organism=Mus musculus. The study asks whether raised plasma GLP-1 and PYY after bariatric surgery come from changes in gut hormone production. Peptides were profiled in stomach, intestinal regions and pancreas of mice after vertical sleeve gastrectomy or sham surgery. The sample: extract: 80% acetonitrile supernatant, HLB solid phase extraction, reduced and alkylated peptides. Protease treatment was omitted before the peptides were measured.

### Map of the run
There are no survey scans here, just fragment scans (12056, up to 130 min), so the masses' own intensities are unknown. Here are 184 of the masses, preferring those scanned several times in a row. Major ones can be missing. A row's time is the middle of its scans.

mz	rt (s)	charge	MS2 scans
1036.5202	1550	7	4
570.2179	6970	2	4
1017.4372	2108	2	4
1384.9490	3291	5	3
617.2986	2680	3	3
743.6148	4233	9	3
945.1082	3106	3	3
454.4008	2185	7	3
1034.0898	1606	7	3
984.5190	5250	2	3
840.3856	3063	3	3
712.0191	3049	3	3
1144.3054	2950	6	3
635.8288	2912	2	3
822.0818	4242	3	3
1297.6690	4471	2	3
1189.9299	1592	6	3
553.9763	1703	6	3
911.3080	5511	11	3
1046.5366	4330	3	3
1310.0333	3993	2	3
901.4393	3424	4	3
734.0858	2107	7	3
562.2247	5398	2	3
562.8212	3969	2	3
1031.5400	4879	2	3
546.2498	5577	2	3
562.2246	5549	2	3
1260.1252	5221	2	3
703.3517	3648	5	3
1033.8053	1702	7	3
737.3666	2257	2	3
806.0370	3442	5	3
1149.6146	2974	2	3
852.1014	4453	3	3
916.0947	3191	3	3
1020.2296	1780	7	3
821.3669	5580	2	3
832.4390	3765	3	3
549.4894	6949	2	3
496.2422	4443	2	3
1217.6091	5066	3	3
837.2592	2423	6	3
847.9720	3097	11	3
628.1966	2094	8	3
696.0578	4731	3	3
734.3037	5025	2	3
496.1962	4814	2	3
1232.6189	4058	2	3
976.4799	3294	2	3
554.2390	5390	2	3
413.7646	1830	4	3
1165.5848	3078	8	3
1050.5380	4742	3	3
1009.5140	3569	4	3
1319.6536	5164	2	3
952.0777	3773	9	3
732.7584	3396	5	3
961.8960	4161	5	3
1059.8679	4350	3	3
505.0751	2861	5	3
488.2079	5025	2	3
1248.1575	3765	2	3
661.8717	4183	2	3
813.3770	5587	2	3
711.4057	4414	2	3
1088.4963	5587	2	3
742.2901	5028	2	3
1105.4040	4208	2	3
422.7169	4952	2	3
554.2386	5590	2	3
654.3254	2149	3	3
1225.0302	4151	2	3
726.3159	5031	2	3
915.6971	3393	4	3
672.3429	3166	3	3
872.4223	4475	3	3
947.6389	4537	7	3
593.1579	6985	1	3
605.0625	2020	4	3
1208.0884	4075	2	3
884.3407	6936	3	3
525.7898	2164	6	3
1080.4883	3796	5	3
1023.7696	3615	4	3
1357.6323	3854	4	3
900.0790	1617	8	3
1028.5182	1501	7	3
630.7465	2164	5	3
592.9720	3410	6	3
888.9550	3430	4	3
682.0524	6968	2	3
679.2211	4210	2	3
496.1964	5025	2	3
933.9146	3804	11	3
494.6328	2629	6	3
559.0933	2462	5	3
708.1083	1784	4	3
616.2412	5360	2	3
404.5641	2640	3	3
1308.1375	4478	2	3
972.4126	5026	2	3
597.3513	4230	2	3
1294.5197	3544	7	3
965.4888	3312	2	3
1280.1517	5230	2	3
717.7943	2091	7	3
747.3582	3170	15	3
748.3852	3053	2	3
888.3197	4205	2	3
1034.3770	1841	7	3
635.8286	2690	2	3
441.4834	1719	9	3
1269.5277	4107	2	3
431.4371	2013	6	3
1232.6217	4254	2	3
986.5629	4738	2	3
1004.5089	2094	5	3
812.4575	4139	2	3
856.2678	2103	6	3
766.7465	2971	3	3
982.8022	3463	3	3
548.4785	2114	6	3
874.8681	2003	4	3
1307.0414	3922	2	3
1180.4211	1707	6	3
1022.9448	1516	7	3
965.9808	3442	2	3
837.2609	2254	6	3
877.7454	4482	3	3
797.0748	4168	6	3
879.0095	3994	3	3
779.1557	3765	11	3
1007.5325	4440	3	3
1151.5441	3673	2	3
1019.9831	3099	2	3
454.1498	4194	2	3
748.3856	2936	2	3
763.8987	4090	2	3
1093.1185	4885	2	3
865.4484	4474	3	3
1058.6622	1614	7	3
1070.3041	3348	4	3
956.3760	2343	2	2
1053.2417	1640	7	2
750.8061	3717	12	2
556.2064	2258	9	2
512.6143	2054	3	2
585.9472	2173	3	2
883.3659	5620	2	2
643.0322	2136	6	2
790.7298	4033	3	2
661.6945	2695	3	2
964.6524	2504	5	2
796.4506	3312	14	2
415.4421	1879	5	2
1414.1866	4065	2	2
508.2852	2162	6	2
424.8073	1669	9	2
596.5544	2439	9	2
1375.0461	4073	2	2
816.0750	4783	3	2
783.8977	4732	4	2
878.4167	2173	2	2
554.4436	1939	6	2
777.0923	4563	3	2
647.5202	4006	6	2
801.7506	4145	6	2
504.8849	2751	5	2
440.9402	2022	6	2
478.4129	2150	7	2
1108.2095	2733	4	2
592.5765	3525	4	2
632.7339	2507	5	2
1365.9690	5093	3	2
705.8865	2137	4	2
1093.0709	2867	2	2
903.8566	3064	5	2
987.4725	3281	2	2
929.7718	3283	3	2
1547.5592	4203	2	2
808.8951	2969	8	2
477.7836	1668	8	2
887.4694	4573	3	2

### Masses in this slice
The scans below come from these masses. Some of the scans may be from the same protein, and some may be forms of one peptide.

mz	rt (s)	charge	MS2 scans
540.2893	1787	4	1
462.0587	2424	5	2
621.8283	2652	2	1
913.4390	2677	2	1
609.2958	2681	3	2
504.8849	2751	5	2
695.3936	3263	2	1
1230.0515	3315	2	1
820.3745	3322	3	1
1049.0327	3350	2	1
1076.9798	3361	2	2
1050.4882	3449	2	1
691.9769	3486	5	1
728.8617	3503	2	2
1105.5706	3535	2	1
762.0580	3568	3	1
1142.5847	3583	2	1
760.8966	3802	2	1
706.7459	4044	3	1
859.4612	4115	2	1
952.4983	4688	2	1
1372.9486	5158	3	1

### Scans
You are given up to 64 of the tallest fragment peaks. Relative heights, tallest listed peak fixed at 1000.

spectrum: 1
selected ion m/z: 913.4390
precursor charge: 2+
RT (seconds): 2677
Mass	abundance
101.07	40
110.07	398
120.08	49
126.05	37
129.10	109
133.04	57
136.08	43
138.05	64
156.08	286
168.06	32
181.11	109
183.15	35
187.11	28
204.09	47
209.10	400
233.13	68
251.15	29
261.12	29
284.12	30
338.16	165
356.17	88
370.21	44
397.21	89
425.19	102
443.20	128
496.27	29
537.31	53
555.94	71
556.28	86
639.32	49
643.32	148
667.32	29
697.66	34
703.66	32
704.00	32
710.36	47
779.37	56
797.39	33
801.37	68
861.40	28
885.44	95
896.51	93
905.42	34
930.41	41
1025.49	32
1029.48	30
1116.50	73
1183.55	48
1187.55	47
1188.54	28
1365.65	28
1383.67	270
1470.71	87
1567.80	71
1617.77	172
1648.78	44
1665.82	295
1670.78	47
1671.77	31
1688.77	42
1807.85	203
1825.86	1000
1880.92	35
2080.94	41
Fragment matches:
156.08 → y1 +H
370.21 → y3 +TL
556.28 → y5 +GE
801.37 → y8 +SAS
930.41 → y9 +E
1029.48 → y10 +V
1116.50 → y11 +S
1187.55 → y12 +A
1383.67 → y14 +PV
1470.71 → y15 +S
1617.77 → y16 +F
209.10 → b2 +HA
356.17 → b3 +F
443.20 → b4 +S
639.32 → b6 +PV
710.36 → b7 +A
797.39 → b8 +S
1025.49 → b10 +VE
779.37 → b16++
1670.78 → b17 +L
251.15 → y2-H2O
1365.65 → y14-H2O
338.16 → b3-H2O
425.19 → b4-H2O
181.11 → a2
1825.86 → precursor
187.11 → internal-SV
110.07 → immonium H
120.08 → immonium F
Ranked matches:
1. HAFSPVASVESASGETLH | 99%
From: Alpha-2-HS-glycoprotein (Ahsg, P29699)

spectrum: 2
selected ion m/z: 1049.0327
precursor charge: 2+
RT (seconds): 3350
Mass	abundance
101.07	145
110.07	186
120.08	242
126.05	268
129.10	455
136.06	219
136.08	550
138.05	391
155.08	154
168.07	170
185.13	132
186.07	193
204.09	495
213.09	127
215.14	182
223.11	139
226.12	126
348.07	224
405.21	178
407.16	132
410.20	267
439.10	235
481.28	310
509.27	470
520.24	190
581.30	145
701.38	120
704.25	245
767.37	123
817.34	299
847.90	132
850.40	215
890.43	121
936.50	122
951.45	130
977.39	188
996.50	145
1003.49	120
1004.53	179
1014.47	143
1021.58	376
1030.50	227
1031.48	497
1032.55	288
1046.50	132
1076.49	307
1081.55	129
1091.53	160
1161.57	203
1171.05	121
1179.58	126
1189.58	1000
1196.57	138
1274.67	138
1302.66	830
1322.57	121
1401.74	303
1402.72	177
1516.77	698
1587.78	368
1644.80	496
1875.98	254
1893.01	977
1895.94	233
Fragment matches:
581.30 → y6
1076.49 → b12
1189.58 → b13 +I
1302.66 → b14 +L
1401.74 → b15 +V
701.38 → b15++
1516.77 → b16 +D
1587.78 → b17 +A
1644.80 → b18 +G
996.50 → b21++ +YLA
1274.67 → a14
405.21 → internal-AGYL
407.16 → internal-DAGY
136.08 → immonium Y
Ranked matches:
1. LSDRSASTSGGGILVDAGYLAS | 90%
From: Carbonyl reductase [NADPH] 2 (Cbr2, P08074)

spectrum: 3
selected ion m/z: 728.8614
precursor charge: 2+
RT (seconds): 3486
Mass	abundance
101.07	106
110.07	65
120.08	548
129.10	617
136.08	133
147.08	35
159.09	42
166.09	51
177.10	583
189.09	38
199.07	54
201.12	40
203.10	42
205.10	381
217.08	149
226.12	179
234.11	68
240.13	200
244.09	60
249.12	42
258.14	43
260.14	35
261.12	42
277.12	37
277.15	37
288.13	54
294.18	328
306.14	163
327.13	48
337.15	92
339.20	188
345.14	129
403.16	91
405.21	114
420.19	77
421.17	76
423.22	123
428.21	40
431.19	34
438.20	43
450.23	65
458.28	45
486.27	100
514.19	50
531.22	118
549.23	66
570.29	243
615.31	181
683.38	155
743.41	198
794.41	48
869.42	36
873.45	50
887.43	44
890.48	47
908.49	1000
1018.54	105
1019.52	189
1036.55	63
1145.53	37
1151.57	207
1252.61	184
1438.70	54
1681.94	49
Fragment matches:
166.09 → y1 +F
294.18 → y2 +K
423.22 → y3 +E
570.29 → y4 +F
683.38 → y5 +L
908.49 → y7 +PQ
1036.55 → y8 +Q
1151.57 → y9 +D
1252.61 → y10 +T
205.10 → b2 +GF
306.14 → b3 +T
421.17 → b4 +D
549.23 → b5 +Q
887.43 → b8 +PQL
277.15 → y2-NH3
405.21 → y3-H2O
794.41 → y6-NH3
890.48 → y7-H2O
1018.54 → y8-H2O
1019.52 → y8-NH3
288.13 → b3-H2O
403.16 → b4-H2O
531.22 → b5-H2O
869.42 → b8-H2O
1145.53 → b10-H2O
177.10 → a2
189.09 → internal-TD-CO
199.07 → internal-TD-H2O
217.08 → internal-TD
226.12 → internal-QP
240.13 → internal-EK-H2O
244.09 → internal-DQ
249.12 → internal-FT
258.14 → internal-EK
277.12 → internal-FE
327.13 → internal-TDQ-H2O
339.20 → internal-PQL
345.14 → internal-TDQ
486.27 → internal-PQLF
615.31 → internal-PQLFE
743.41 → internal-PQLFEK
101.07 → immonium Q
120.08 → immonium F
Ranked matches:
1. GFTDQPQLFEKF | 99%
From: Protein disulfide-isomerase A2 (Pdia2, D3Z6P0)

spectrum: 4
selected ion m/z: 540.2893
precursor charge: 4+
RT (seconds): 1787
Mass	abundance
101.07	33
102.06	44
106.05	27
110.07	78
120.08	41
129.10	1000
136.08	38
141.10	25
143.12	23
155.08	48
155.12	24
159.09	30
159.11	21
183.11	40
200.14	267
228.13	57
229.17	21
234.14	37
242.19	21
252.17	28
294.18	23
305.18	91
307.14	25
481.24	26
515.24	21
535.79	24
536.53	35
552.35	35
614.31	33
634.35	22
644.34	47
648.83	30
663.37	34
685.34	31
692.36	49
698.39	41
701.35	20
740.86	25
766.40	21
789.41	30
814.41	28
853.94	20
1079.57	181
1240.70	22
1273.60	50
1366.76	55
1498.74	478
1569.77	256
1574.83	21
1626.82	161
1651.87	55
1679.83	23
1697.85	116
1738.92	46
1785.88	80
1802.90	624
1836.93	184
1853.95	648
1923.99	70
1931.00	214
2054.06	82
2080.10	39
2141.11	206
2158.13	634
Fragment matches:
106.05 → y1 +S
234.14 → y2 +K
305.18 → y3 +A
1802.90 → y17
1931.00 → y18 +K
644.34 → y18+++
228.13 → b2 +NL
1738.92 → b16
1853.95 → b17 +D
1785.88 → y17-NH3
1836.93 → b17-NH3
200.14 → a2
1079.57 → precursor++
2158.13 → precursor
102.06 → immonium E
Ranked matches:
1. NLKPGEC[Carbamidomethyl]LKVRGEVASDAKS | 90%
From: Galectin-1 (Lgals1, P16045)

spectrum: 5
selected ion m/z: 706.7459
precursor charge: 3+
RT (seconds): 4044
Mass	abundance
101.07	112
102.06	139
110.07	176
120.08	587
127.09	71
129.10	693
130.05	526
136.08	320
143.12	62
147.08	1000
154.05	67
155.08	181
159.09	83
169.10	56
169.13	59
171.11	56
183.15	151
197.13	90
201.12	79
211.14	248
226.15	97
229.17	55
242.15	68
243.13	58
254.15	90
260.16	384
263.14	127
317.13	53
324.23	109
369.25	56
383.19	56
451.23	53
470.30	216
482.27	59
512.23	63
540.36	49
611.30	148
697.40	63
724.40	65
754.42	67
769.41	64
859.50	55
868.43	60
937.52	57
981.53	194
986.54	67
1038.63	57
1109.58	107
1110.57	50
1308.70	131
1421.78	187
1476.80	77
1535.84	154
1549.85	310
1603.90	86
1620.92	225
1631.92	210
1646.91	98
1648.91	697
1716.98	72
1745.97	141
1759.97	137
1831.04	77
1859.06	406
Fragment matches:
147.08 → y1 +Q
260.16 → y2 +I
470.30 → y4 +PL
155.08 → b2 +GP
254.15 → b3 +V
383.19 → b4 +E
512.23 → b5 +E
611.30 → b6 +V
868.43 → b8 +KE
981.53 → b9 +L
1109.58 → b10 +Q
1308.70 → b12 +KA
1421.78 → b13 +I
1549.85 → b15 +GA
1648.91 → b16 +V
1745.97 → b17 +P
1859.06 → b18 +L
130.05 → y1-NH3
242.15 → y2-H2O
243.13 → y2-NH3
1631.92 → b16-NH3
127.09 → a2
226.15 → a3
1620.92 → a16
143.12 → internal-IG-CO
169.13 → internal-PV-CO
171.11 → internal-IG
183.15 → internal-PL-CO
197.13 → internal-PV
211.14 → internal-PL
324.23 → internal-PLI
101.07 → immonium Q
102.06 → immonium E
Ranked matches:
1. GPVEEVKELQKAIGAVPLIQ | 99%
From: Cathepsin D (Ctsd, P18242)

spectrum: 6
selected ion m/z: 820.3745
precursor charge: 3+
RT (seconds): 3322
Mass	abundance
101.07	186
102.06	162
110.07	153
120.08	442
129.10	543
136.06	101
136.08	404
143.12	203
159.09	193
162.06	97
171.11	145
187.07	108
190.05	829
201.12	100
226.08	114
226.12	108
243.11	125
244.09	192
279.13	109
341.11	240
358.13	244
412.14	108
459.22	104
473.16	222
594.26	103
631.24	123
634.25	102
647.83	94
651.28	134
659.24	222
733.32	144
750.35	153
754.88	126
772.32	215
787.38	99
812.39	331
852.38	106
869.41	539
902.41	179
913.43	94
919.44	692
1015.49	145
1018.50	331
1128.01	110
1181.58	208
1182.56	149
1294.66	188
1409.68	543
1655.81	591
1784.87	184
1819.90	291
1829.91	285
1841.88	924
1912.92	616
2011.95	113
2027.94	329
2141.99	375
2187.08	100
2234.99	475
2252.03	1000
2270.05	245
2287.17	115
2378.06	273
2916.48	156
Fragment matches:
919.44 → y8
1018.50 → y9 +V
1181.58 → y10 +Y
1294.66 → y11 +L
647.83 → y11++
1409.68 → y12 +D
754.88 → y13++ +V
1655.81 → y14 +F
1784.87 → y15 +E
1841.88 → y16 +G
1912.92 → y17 +A
2027.94 → y18 +D
2141.99 → y19 +N
2270.05 → y20 +Q
190.05 → b1 +[Acetyl]-M[Oxidation]
902.41 → y8-NH3
2252.03 → y20-H2O
162.06 → a1
187.07 → internal-DA
243.11 → internal-QN
102.06 → immonium E
120.08 → immonium F
136.08 → immonium Y
Ranked matches:
1. [Acetyl]-M[Oxidation]QNDAGEFVDLYVPRKC[Carbamidomethyl]SASN | 99%
From: Small ribosomal subunit protein eS21 (Rps21, Q9CQR2)
Probable co-eluting peptide: DQNDWIGPPNNNGVT, 2+, precursor 820.87. Ions: b2 244.09, b3 358.13, b4 473.16, b5 659.24, b6 772.32, y8 812.39, y9 869.41

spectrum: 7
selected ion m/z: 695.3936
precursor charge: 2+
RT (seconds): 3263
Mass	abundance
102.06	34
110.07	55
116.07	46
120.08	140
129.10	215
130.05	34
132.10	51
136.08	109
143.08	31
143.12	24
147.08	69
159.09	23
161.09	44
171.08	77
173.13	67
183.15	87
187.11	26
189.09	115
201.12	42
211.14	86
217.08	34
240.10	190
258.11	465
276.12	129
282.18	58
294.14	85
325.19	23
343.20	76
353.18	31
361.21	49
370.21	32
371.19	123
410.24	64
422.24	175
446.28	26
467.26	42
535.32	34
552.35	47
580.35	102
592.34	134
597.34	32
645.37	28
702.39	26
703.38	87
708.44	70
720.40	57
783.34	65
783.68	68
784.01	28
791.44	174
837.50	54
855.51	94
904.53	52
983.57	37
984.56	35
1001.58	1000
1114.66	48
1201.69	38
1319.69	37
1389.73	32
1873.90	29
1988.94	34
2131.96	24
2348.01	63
Fragment matches:
147.08 → y1 +Q
294.14 → y2 +F
422.24 → y3 +K
535.32 → y4 +I
592.34 → y5 +G
720.40 → y6 +Q
791.44 → y7 +A
904.53 → y8 +L
1001.58 → y9 +P
1114.66 → y10 +L
1201.69 → y11 +S
189.09 → b2 +ST
276.12 → b3 +S
130.05 → y1-NH3
703.38 → y6-NH3
984.56 → y9-NH3
171.08 → b2-H2O
258.11 → b3-H2O
371.19 → b4-H2O
161.09 → a2
173.13 → internal-SL-CO
183.15 → internal-LP-CO
201.12 → internal-SL
211.14 → internal-LP
282.18 → internal-PLA
370.21 → internal-LAQG
410.24 → internal-PLAQ
446.28 → internal-GIKF
467.26 → internal-PLAQG
580.35 → internal-PLAQGI
120.08 → immonium F
Ranked matches:
1. STSLPLAQGIKFQ | 99%
From: Alpha-aminoadipic semialdehyde dehydrogenase (Aldh7a1, Q9DBF1)

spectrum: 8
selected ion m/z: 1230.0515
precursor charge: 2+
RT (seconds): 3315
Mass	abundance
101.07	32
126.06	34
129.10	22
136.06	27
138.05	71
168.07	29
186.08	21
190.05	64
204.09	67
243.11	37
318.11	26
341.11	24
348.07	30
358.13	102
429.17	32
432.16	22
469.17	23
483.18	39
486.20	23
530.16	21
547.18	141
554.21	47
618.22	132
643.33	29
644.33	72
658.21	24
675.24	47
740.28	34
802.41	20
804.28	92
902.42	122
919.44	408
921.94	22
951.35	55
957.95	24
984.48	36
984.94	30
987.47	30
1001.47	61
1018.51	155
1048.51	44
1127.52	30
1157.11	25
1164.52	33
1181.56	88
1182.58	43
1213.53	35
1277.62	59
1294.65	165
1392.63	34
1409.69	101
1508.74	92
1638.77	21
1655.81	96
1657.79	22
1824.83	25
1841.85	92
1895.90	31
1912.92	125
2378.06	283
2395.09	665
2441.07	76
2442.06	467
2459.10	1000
The same neutral mass as scan 6, in a different charge state and at about the same time. The peaks in common include that scan's b1, y8, y9, y10, y11, y12, y14 and y17.
Fragment matches:
919.44 → y8
1018.51 → y9 +V
1181.56 → y10 +Y
1294.65 → y11 +L
1409.69 → y12 +D
1508.74 → y13 +V
1655.81 → y14 +F
1912.92 → y17 +AGE
190.05 → b1 +[Acetyl]-M[Oxidation]
318.11 → b2 +Q
432.16 → b3 +N
547.18 → b4 +D
618.22 → b5 +A
675.24 → b6 +G
804.28 → b7 +E
951.35 → b8 +F
902.42 → y8-NH3
1001.47 → y9-NH3
1277.62 → y11-NH3
1895.90 → y17-NH3
483.18 → b4-CH4SO
530.16 → b4-NH3
554.21 → b5-CH4SO
658.21 → b6-NH3
740.28 → b7-CH4SO
2459.10 → precursor
358.13 → internal-QND
429.17 → internal-QNDA
101.07 → immonium Q
Ranked matches:
1. [Acetyl]-M[Oxidation]QNDAGEFVDLYVPRKC[Carbamidomethyl]SASN | 99%
From: Small ribosomal subunit protein eS21 (Rps21, Q9CQR2)

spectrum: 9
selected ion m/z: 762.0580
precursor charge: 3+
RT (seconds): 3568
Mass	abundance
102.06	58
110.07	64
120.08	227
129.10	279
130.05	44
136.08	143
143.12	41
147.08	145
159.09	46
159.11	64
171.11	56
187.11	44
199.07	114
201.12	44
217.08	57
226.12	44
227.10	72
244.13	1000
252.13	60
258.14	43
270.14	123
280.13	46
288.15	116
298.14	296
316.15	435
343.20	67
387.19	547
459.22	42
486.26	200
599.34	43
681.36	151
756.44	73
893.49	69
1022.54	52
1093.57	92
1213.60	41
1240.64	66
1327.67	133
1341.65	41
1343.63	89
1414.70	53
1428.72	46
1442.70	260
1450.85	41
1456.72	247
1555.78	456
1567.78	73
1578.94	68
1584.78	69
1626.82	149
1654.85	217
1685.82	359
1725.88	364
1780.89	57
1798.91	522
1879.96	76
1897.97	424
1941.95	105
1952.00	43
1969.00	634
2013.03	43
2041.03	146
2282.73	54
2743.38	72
Fragment matches:
147.08 → y1 +Q
244.13 → y2 +P
343.20 → y3 +V
756.44 → y7
893.49 → y8 +H
1022.54 → y9 +E
1093.57 → y10 +A
1240.64 → y11 +F
1327.67 → y12 +S
1456.72 → y13 +E
1584.78 → y14 +Q
1685.82 → y15 +T
1798.91 → y16 +L
1897.97 → y17 +V
1969.00 → y18 +A
130.05 → b1 +[Acetyl]-S
217.08 → b2 +S
316.15 → b3 +V
387.19 → b4 +A
486.26 → b5 +V
599.34 → b6 +L
1941.95 → b18
2041.03 → b19 +V
226.12 → y2-H2O
227.10 → y2-NH3
1780.89 → y16-H2O
1879.96 → y17-H2O
199.07 → b2-H2O
298.14 → b3-H2O
102.06 → a1
288.15 → a3
2013.03 → a19
143.12 → internal-VA-CO
159.11 → internal-SV-CO
171.11 → internal-VA
187.11 → internal-SV
258.14 → internal-SVA
110.07 → immonium H
120.08 → immonium F
Ranked matches:
1. [Acetyl]-SSVAVLTQESFAEHRSGLVPQ | 99%
From: Vigilin (Hdlbp, Q8VDJ3)

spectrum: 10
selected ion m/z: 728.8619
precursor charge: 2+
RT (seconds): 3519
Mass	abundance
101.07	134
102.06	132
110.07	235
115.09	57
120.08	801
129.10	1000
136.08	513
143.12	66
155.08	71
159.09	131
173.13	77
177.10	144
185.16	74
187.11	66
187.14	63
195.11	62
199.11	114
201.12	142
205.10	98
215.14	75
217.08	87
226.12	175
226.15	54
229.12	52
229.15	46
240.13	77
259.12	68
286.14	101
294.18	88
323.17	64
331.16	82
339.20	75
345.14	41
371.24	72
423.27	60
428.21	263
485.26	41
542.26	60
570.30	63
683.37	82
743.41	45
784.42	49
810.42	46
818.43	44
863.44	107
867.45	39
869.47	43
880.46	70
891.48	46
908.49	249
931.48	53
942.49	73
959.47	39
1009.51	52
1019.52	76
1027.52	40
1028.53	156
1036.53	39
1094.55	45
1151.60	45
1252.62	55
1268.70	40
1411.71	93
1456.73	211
Same precursor as scan 3. Shared peaks include scan 3's b2, y2, y5, y7 and y10.
Fragment matches:
294.18 → y2 +KF
683.37 → y5 +LFE
908.49 → y7 +PQ
1252.62 → y10 +TDQ
205.10 → b2 +GF
1019.52 → y8-NH3
177.10 → a2
339.20 → internal-PQL
345.14 → internal-TDQ
101.07 → immonium Q
102.06 → immonium E
120.08 → immonium F
Ranked matches:
1. GFTDQPQLFEKF | 99%
From: Protein disulfide-isomerase A2 (Pdia2, D3Z6P0)

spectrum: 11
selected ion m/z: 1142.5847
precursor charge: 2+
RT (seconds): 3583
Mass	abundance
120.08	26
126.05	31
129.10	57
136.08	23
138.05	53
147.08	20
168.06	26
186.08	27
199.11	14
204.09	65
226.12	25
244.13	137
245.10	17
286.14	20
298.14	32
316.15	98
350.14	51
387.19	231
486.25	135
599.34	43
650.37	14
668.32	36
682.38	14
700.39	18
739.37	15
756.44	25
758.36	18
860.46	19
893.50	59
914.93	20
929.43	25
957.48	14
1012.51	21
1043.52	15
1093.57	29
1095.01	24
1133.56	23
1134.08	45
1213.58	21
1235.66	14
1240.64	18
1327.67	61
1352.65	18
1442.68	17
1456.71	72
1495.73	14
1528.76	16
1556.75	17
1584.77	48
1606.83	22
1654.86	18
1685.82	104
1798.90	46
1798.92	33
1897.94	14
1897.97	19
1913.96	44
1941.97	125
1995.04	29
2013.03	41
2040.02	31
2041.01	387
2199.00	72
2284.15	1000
Same neutral mass as scan 9, in a different charge state and at about the same time. Shared peaks include scan 9's y10, y11, y12, y13, y14, y15, y16 and y17.
Fragment matches:
147.08 → y1 +Q
244.13 → y2 +P
756.44 → y7
893.50 → y8 +H
1093.57 → y10 +AE
1240.64 → y11 +F
1327.67 → y12 +S
1456.71 → y13 +E
1584.77 → y14 +Q
1685.82 → y15 +T
1798.90 → y16 +L
1897.97 → y17 +V
316.15 → b3 +[Acetyl]-SSV
387.19 → b4 +A
486.25 → b5 +V
599.34 → b6 +L
700.39 → b7 +T
957.48 → b9 +QE
914.93 → b17++
1941.97 → b18 +L
2041.01 → b19 +V
226.12 → y2-H2O
298.14 → b3-H2O
682.38 → b7-H2O
1012.51 → b19-NH3++
1913.96 → a18
2013.03 → a19
1133.56 → precursor-H2O++
1134.08 → precursor-NH3++
2284.15 → precursor
120.08 → immonium F
Ranked matches:
1. [Acetyl]-SSVAVLTQESFAEHRSGLVPQ | 99%
From: Vigilin (Hdlbp, Q8VDJ3)

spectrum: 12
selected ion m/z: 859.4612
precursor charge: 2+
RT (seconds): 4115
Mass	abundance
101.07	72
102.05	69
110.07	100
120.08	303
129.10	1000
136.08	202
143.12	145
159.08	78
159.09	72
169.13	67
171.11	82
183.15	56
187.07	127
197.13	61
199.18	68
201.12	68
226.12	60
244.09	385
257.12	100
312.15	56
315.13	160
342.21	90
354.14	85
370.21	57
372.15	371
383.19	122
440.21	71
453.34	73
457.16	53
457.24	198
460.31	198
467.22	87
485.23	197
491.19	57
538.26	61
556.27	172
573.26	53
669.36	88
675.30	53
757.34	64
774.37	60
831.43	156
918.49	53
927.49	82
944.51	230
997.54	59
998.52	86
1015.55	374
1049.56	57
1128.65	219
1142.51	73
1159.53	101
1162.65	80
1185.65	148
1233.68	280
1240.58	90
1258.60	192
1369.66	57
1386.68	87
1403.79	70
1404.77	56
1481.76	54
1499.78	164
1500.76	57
Fragment matches:
460.31 → y4
1049.56 → y9
1162.65 → y10 +L
1233.68 → y11 +A
1403.79 → y13 +GI
187.07 → b2 +DA
244.09 → b3 +G
315.13 → b4 +A
372.15 → b5 +G
485.23 → b6 +I
556.27 → b7 +A
669.36 → b8 +L
1159.53 → b12
1258.60 → b13 +V
1386.68 → b14 +K
1499.78 → b15 +L
201.12 → y2-H2O
918.49 → y8-NH3
354.14 → b5-H2O
467.22 → b6-H2O
538.26 → b7-H2O
1142.51 → b12-NH3
1240.58 → b13-H2O
1369.66 → b14-NH3
1481.76 → b15-H2O
159.08 → a2
457.24 → a6
143.12 → internal-GI-CO
171.11 → internal-GI
257.12 → internal-AGAG
491.19 → internal-NDNF
120.08 → immonium F
Ranked matches:
1. DAGAGIALNDNFVKLIS | 99%
From: Glyceraldehyde-3-phosphate dehydrogenase (Gapdh, P16858)

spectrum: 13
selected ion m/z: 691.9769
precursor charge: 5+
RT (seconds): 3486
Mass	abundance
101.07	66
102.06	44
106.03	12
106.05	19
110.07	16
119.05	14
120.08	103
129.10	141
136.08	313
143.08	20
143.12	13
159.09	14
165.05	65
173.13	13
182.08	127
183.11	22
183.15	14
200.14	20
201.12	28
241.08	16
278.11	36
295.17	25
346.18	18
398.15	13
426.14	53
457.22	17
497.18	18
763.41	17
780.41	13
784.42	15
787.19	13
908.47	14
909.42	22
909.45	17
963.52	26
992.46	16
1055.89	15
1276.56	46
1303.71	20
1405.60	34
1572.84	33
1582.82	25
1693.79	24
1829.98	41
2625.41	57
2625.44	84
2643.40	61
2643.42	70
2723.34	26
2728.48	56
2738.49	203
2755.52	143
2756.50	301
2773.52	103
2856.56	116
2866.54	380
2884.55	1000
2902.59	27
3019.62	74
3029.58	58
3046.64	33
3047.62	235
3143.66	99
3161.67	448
Fragment matches: nothing assigned
Ranked matches: no reliable match

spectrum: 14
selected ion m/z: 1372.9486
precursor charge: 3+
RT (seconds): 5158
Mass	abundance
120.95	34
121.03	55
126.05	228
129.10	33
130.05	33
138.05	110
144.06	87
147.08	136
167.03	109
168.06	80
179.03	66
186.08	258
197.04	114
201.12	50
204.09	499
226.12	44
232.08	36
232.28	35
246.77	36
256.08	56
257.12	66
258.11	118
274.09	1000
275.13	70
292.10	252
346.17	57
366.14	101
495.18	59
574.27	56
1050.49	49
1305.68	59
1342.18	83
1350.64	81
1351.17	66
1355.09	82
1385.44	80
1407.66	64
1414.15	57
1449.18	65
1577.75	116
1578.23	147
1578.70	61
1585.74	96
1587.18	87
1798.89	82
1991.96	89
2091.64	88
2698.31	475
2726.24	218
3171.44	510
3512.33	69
Fragment matches: nothing assigned
Ranked matches: unidentified

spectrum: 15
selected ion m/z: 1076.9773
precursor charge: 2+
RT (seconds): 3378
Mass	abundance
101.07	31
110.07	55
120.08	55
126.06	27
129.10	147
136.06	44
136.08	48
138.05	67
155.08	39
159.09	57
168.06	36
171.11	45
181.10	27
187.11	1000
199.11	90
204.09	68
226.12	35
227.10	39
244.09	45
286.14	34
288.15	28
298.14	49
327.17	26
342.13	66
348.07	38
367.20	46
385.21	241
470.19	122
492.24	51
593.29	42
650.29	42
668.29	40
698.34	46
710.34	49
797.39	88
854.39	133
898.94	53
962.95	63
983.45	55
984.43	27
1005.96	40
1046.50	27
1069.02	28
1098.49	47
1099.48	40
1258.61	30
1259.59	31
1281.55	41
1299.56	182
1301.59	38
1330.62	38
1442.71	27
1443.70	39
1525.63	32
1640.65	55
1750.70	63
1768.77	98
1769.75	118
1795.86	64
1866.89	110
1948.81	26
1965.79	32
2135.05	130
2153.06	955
Fragment matches:
187.11 → y2 +PA
288.15 → y3 +T
385.21 → y4 +P
854.39 → y8
492.24 → b4
593.29 → b5 +T
797.39 → b7 +GF
983.45 → b8 +W
1098.49 → b9 +D
1299.56 → b11 +SN
650.29 → b11++
1525.63 → b13 +PE
1768.77 → b15 +DQ
367.20 → y4-H2O
327.17 → b3-H2O
1281.55 → b11-H2O
1948.81 → b17-H2O
171.11 → internal-PT-CO
181.10 → internal-PT-H2O
199.11 → internal-PT
226.12 → internal-QP
227.10 → internal-PE
244.09 → internal-DQ
342.13 → internal-PED
470.19 → internal-PEDQ
668.29 → internal-PEDQPT
101.07 → immonium Q
120.08 → immonium F
159.09 → immonium W
Ranked matches:
1. TDKFTGFWDSNPEDQPTPA | 99%
From: Apolipoprotein C-III (Apoc3, P33622)

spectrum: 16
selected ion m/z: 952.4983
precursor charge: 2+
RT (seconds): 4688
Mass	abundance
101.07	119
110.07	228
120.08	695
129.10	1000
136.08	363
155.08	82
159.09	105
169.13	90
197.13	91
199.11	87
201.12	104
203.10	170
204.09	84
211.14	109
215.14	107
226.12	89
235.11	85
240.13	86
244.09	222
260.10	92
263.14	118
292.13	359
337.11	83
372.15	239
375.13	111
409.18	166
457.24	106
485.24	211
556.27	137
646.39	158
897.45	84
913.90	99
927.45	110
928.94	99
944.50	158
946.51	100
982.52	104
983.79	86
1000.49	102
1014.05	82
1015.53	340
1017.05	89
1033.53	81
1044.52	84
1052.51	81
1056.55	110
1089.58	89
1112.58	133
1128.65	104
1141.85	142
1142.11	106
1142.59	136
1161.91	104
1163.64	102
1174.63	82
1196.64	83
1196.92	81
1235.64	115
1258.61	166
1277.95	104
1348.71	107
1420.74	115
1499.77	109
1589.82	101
Compared with scan 12, this peptide measures about 186.07 Da heavier. Recurring here: that scan's b3, b5, b6, b7, b13 and b15. Shifted by that mass: scan 12's y4 to 646.39 (y5 here), y9 to 1235.64 (y10 here), y10 to 1348.71 (y11 here).
Fragment matches:
292.13 → y2 +SW
646.39 → y5 +KLI
1235.64 → y10
1348.71 → y11 +L
244.09 → b3 +DAG
372.15 → b5 +AG
485.24 → b6 +I
556.27 → b7 +A
1258.61 → b13
1499.77 → b15 +KL
457.24 → a6
120.08 → immonium F
159.09 → immonium W
Ranked matches:
1. DAGAGIALNDNFVKLISW | 90%
From: Glyceraldehyde-3-phosphate dehydrogenase (Gapdh, P16858)

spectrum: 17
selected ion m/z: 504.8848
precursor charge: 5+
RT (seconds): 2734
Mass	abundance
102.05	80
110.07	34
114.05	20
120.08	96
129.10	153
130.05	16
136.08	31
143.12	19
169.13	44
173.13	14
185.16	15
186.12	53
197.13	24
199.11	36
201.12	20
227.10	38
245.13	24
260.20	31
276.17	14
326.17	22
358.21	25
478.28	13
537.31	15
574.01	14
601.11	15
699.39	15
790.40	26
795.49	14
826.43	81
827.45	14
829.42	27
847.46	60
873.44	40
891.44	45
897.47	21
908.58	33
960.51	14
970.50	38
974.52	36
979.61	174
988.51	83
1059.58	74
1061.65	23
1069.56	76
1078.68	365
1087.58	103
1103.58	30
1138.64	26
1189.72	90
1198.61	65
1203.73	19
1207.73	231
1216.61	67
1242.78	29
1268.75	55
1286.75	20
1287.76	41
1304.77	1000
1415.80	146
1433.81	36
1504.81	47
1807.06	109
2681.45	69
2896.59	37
Fragment matches:
795.49 → y6
908.58 → y7 +I
979.61 → y8 +A
1078.68 → y9 +V
1207.73 → y10 +E
1304.77 → y11 +P
1433.81 → y12 +E
114.05 → b1 +[Acetyl]-A
790.40 → b7
988.51 → b9 +TP
1087.58 → b10 +V
1216.61 → b11 +E
102.05 → y1-H2O
186.12 → y3-H2O++
1061.65 → y9-NH3
1189.72 → y10-H2O
1286.75 → y11-H2O
1287.76 → y11-NH3
1415.80 → y12-H2O
873.44 → b8-H2O
970.50 → b9-H2O
1069.56 → b10-H2O
1198.61 → b11-H2O
960.51 → a9
1059.58 → a10
169.13 → internal-PV-CO
197.13 → internal-PV
199.11 → internal-TP
227.10 → internal-EP
276.17 → internal-FK
326.17 → internal-PVE
110.07 → immonium H
120.08 → immonium F
Ranked matches:
1. [Acetyl]-AFKDTGKTPVEPEVAIHRIRIT | 90%
From: Small ribosomal subunit protein uS10 (Rps20, P60867)

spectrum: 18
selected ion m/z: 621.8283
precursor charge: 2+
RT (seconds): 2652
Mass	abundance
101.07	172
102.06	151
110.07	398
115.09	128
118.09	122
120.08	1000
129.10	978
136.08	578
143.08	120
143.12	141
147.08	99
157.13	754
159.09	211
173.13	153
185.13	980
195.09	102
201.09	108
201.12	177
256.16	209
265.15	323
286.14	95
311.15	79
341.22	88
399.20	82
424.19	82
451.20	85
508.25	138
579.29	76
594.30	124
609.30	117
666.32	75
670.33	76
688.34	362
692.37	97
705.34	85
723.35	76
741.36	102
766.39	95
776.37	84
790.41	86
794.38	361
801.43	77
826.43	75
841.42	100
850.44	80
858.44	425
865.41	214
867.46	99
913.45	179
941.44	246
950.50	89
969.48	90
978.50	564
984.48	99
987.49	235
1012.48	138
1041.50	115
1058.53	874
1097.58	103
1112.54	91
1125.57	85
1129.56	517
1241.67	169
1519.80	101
Fragment matches:
118.09 → y1 +V
265.15 → y2 +F
688.34 → y6
801.43 → y7 +I
858.44 → y8 +G
987.49 → y9 +E
1058.53 → y10 +A
1129.56 → y11 +A
185.13 → b2 +IA
256.16 → b3 +A
692.37 → b7
850.44 → b9 +TG
978.50 → b10 +Q
1125.57 → b11 +F
670.33 → y6-H2O
841.42 → y8-NH3
969.48 → y9-H2O
1041.50 → y10-NH3
1112.54 → y11-NH3
157.13 → a2
1097.58 → a11
115.09 → internal-AA-CO
143.08 → internal-AA
201.09 → internal-AE
424.19 → internal-HTGQ
101.07 → immonium Q
102.06 → immonium E
110.07 → immonium H
120.08 → immonium F
Ranked matches:
1. IAAEGIHTGQFV | 99%
From: Large ribosomal subunit protein uL2 (Rpl8, P62918)

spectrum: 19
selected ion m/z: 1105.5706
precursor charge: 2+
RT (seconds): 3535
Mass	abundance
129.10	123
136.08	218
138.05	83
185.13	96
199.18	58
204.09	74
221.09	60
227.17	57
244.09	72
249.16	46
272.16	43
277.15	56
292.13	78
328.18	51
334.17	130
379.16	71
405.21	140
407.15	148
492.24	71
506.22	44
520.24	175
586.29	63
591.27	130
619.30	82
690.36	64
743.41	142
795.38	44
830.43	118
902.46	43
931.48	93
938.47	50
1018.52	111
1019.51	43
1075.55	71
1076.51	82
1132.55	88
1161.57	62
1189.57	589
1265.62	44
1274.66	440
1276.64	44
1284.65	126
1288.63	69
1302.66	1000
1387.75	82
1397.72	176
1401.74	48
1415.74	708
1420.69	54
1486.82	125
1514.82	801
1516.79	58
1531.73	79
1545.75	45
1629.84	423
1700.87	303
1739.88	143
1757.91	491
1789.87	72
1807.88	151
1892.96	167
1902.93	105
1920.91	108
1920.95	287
Relative to scan 2, this peptide measures about 113.08 Da heavier. Moved by the same mass: that scan's b12 to 1189.57 (b13 here), b13 to 1302.66 (b14 here), b14 to 1415.74 (b15 here), b15 to 1514.82 (b16 here), b16 to 1629.84 (b17 here).
Fragment matches:
795.38 → y8
227.17 → b2 +LL
743.41 → b7
830.43 → b8 +S
931.48 → b9 +T
1018.52 → b10 +S
1075.55 → b11 +G
1132.55 → b12 +G
1189.57 → b13 +G
1302.66 → b14 +I
1415.74 → b15 +L
1514.82 → b16 +V
1629.84 → b17 +D
1700.87 → b18 +A
1757.91 → b19 +G
1920.95 → b20 +Y
272.16 → y3-H2O
492.24 → y5-H2O
586.29 → b13-H2O++
1284.65 → b14-H2O
1397.72 → b15-H2O
1739.88 → b19-H2O
1902.93 → b20-H2O
199.18 → a2
1274.66 → a14
1387.75 → a15
1486.82 → a16
1892.96 → a20
185.13 → internal-LA
221.09 → internal-GY
244.09 → internal-DAG
249.16 → internal-YL-CO
277.15 → internal-YL
292.13 → internal-AGY
328.18 → internal-LVD
334.17 → internal-GYL
405.21 → internal-AGYL
407.15 → internal-DAGY
136.08 → immonium Y
Ranked matches:
1. LLSDRSASTSGGGILVDAGYLAS | 99%
From: Carbonyl reductase [NADPH] 2 (Cbr2, P08074)

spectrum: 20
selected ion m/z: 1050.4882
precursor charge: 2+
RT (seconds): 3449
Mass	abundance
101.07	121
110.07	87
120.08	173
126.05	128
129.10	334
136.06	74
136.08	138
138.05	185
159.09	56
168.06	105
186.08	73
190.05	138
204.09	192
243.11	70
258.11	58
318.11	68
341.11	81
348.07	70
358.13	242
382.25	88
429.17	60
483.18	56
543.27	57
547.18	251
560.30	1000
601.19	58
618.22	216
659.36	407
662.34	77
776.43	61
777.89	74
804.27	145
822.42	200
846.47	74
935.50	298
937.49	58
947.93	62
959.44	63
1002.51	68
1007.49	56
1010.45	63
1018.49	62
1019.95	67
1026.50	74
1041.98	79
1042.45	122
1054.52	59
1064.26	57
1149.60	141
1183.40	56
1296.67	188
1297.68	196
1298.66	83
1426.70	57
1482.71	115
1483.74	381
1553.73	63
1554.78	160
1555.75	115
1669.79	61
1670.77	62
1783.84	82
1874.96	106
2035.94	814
Against scan 8, the neutral mass is about 359.13 Da lighter. Recurring here: scan 8's b1, b2, b4, b5 and b7. Moved by the same mass: scan 8's y9 to 659.36 (y5 here), y10 to 822.42 (y6 here), y11 to 935.50 (y7 here), y13 to 1149.60 (y9 here), y14 to 1296.67 (y10 here).
Fragment matches:
560.30 → y4
659.36 → y5 +V
822.42 → y6 +Y
935.50 → y7 +L
1149.60 → y9 +VD
1296.67 → y10 +F
1482.71 → y12 +GE
190.05 → b1 +[Acetyl]-M[Oxidation]
318.11 → b2 +Q
547.18 → b4 +ND
618.22 → b5 +A
804.27 → b7 +GE
543.27 → y4-NH3
483.18 → b4-CH4SO
601.19 → b5-NH3
1041.98 → precursor-NH3++
243.11 → internal-QN
258.11 → internal-AGE
358.13 → internal-QND
382.25 → internal-PRK
429.17 → internal-QNDA
101.07 → immonium Q
120.08 → immonium F
136.08 → immonium Y
Ranked matches:
1. [Acetyl]-M[Oxidation]QNDAGEFVDLYVPRKC[Carbamidomethyl] | 90%
From: Small ribosomal subunit protein eS21 (Rps21, Q9CQR2)

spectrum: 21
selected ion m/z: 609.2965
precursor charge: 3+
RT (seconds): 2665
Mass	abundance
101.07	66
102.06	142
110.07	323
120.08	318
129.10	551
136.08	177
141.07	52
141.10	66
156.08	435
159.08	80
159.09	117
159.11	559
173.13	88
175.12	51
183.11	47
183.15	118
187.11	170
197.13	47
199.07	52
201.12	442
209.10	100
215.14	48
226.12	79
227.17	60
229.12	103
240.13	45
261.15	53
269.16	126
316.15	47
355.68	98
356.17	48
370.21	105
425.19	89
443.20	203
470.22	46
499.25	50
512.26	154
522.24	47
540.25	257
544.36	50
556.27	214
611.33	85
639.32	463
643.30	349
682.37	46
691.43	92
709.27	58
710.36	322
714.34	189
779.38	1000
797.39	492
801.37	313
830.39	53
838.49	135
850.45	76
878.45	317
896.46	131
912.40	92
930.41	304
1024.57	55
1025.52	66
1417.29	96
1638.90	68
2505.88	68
The same neutral mass as scan 1, at another charge and at about the same time. Recurring here: that scan's b6, b7, b8, y1, y3, y5, y8 and y9.
Fragment matches:
156.08 → y1 +H
269.16 → y2 +L
370.21 → y3 +T
499.25 → y4 +E
556.27 → y5 +G
643.30 → y6 +S
714.34 → y7 +A
801.37 → y8 +S
930.41 → y9 +E
209.10 → b2 +HA
356.17 → b3 +F
443.20 → b4 +S
540.25 → b5 +P
639.32 → b6 +V
710.36 → b7 +A
355.68 → b7++
797.39 → b8 +S
896.46 → b9 +V
912.40 → y9-H2O
425.19 → b4-H2O
522.24 → b5-H2O
779.38 → b8-H2O
878.45 → b9-H2O
512.26 → a5
611.33 → a6
682.37 → a7
141.07 → internal-AS-H2O
159.08 → internal-AS
159.11 → internal-SV-CO
187.11 → internal-SV
197.13 → internal-PV
201.12 → internal-VE-CO
215.14 → internal-TL
229.12 → internal-VE
316.15 → internal-SVE
102.06 → immonium E
110.07 → immonium H
120.08 → immonium F
Ranked matches:
1. HAFSPVASVESASGETLH | 99%
From: Alpha-2-HS-glycoprotein (Ahsg, P29699)

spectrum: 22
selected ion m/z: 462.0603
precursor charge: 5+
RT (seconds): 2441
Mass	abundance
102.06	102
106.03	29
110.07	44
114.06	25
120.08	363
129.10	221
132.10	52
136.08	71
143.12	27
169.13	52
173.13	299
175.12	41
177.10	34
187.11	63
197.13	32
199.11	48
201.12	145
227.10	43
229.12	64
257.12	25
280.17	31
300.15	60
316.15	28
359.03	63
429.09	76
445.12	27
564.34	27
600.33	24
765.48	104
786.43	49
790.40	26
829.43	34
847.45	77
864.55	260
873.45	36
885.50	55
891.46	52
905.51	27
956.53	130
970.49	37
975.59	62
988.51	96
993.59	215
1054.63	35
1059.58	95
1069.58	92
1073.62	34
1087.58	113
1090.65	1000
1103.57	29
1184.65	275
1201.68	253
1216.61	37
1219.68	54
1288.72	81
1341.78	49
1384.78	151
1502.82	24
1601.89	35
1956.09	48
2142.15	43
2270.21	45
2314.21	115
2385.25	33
Against scan 17, the neutral mass is about 214.12 Da lighter. The peaks in common include that scan's b1, b7, b9, b10 and b11. Shifted by that mass: scan 17's y8 to 765.48 (y6 here), y9 to 864.55 (y7 here), y10 to 993.59 (y8 here), y11 to 1090.65 (y9 here), y12 to 1219.68 (y10 here).
Fragment matches:
175.12 → y1 +R
765.48 → y6
864.55 → y7 +V
993.59 → y8 +E
1090.65 → y9 +P
1219.68 → y10 +E
114.06 → b1 +[Acetyl]-A
790.40 → b7
891.46 → b8 +T
988.51 → b9 +P
1087.58 → b10 +V
1216.61 → b11 +E
564.34 → y4-NH3
975.59 → y8-H2O
1073.62 → y9-NH3
1201.68 → y10-H2O
873.45 → b8-H2O
970.49 → b9-H2O
1059.58 → a10
169.13 → internal-PV-CO
197.13 → internal-PV
199.11 → internal-TP
201.12 → internal-VE-CO
227.10 → internal-EP
229.12 → internal-VE
300.15 → internal-EVA
102.06 → immonium E
110.07 → immonium H
120.08 → immonium F
Ranked matches:
1. [Acetyl]-AFKDTGKTPVEPEVAIHRIR | 99%
From: Small ribosomal subunit protein uS10 (Rps20, P60867)

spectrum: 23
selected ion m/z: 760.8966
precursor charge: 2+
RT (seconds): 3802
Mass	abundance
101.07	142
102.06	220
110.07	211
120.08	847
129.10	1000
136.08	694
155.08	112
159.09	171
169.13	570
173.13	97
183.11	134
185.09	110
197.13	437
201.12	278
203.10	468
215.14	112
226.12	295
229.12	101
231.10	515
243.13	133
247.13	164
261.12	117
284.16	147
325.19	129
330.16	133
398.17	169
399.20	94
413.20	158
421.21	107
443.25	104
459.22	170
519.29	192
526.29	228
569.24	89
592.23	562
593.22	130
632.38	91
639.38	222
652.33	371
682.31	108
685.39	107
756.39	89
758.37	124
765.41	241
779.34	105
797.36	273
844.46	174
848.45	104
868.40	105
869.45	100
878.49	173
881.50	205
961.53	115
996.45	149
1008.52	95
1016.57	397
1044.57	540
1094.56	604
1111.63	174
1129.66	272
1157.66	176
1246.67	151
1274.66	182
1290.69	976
Fragment matches:
247.13 → y2 +LD
652.33 → y5 +KNY
765.41 → y6 +L
878.49 → y7 +L
1094.56 → y9 +SE
1290.69 → y11 +PV
231.10 → b2 +TE
756.39 → b7
869.45 → b8 +L
1274.66 → b11 +KNY
229.12 → y2-H2O
203.10 → a2
284.16 → internal-PVS
330.16 → internal-SEL
413.20 → internal-EPVS
443.25 → internal-SELL
519.29 → internal-LKNY
526.29 → internal-PVSEL
102.06 → immonium E
136.08 → immonium Y
Ranked matches:
1. TEPVSELLKNYLD | 99%
From: Cathepsin D (Ctsd, P18242)

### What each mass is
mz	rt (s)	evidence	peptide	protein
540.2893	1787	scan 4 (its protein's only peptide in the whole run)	NLKPGEC[Carbamidomethyl]LKVRGEVASDAKS	Lgals1 (rests on one peptide)
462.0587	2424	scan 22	[Acetyl]-AFKDTGKTPVEPEVAIHRIR	Rps20
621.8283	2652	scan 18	IAAEGIHTGQFV	Rpl8
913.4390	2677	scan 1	HAFSPVASVESASGETLH	Ahsg
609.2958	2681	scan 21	HAFSPVASVESASGETLH	Ahsg
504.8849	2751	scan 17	[Acetyl]-AFKDTGKTPVEPEVAIHRIRIT	Rps20
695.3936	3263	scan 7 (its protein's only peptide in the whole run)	STSLPLAQGIKFQ	Aldh7a1 (rests on one peptide)
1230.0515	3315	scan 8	[Acetyl]-M[Oxidation]QNDAGEFVDLYVPRKC[Carbamidomethyl]SASN	Rps21
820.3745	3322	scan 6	[Acetyl]-M[Oxidation]QNDAGEFVDLYVPRKC[Carbamidomethyl]SASN	Rps21
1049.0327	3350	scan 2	LSDRSASTSGGGILVDAGYLAS	Cbr2
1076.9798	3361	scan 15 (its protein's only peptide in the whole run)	TDKFTGFWDSNPEDQPTPA	Apoc3 (rests on one peptide)
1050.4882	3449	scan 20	[Acetyl]-M[Oxidation]QNDAGEFVDLYVPRKC[Carbamidomethyl]	Rps21
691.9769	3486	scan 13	unknown	-
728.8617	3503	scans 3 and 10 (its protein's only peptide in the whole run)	GFTDQPQLFEKF	Pdia2 (rests on one peptide)
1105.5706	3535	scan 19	LLSDRSASTSGGGILVDAGYLAS	Cbr2
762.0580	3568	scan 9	[Acetyl]-SSVAVLTQESFAEHRSGLVPQ	Hdlbp
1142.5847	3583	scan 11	[Acetyl]-SSVAVLTQESFAEHRSGLVPQ	Hdlbp
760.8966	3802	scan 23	TEPVSELLKNYLD	Ctsd
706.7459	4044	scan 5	GPVEEVKELQKAIGAVPLIQ	Ctsd
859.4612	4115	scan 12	DAGAGIALNDNFVKLIS	Gapdh
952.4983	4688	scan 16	DAGAGIALNDNFVKLISW	Gapdh
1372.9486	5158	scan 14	unknown	-

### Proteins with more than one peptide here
- Scans 2 and 19: 2 peptides of Carbonyl reductase [NADPH] 2 (Cbr2, P08074). These scans cover residues 222-244 of its 244 residues.
- Scans 5 and 23: 2 peptides of Cathepsin D (Ctsd, P18242). These scans cover residues 64-76 and 301-320 of its 410 residues.
- Scans 6, 8 and 20: 2 peptides of Small ribosomal subunit protein eS21 (Rps21, Q9CQR2). These scans cover residues 1-21 of its 83 residues.
- Scans 12 and 16: 2 peptides of Glyceraldehyde-3-phosphate dehydrogenase (Gapdh, P16858). These scans cover residues 294-311 of its 333 residues.
- Scans 17 and 22: 2 peptides of Small ribosomal subunit protein uS10 (Rps20, P60867). These scans cover residues 2-23 of its 119 residues.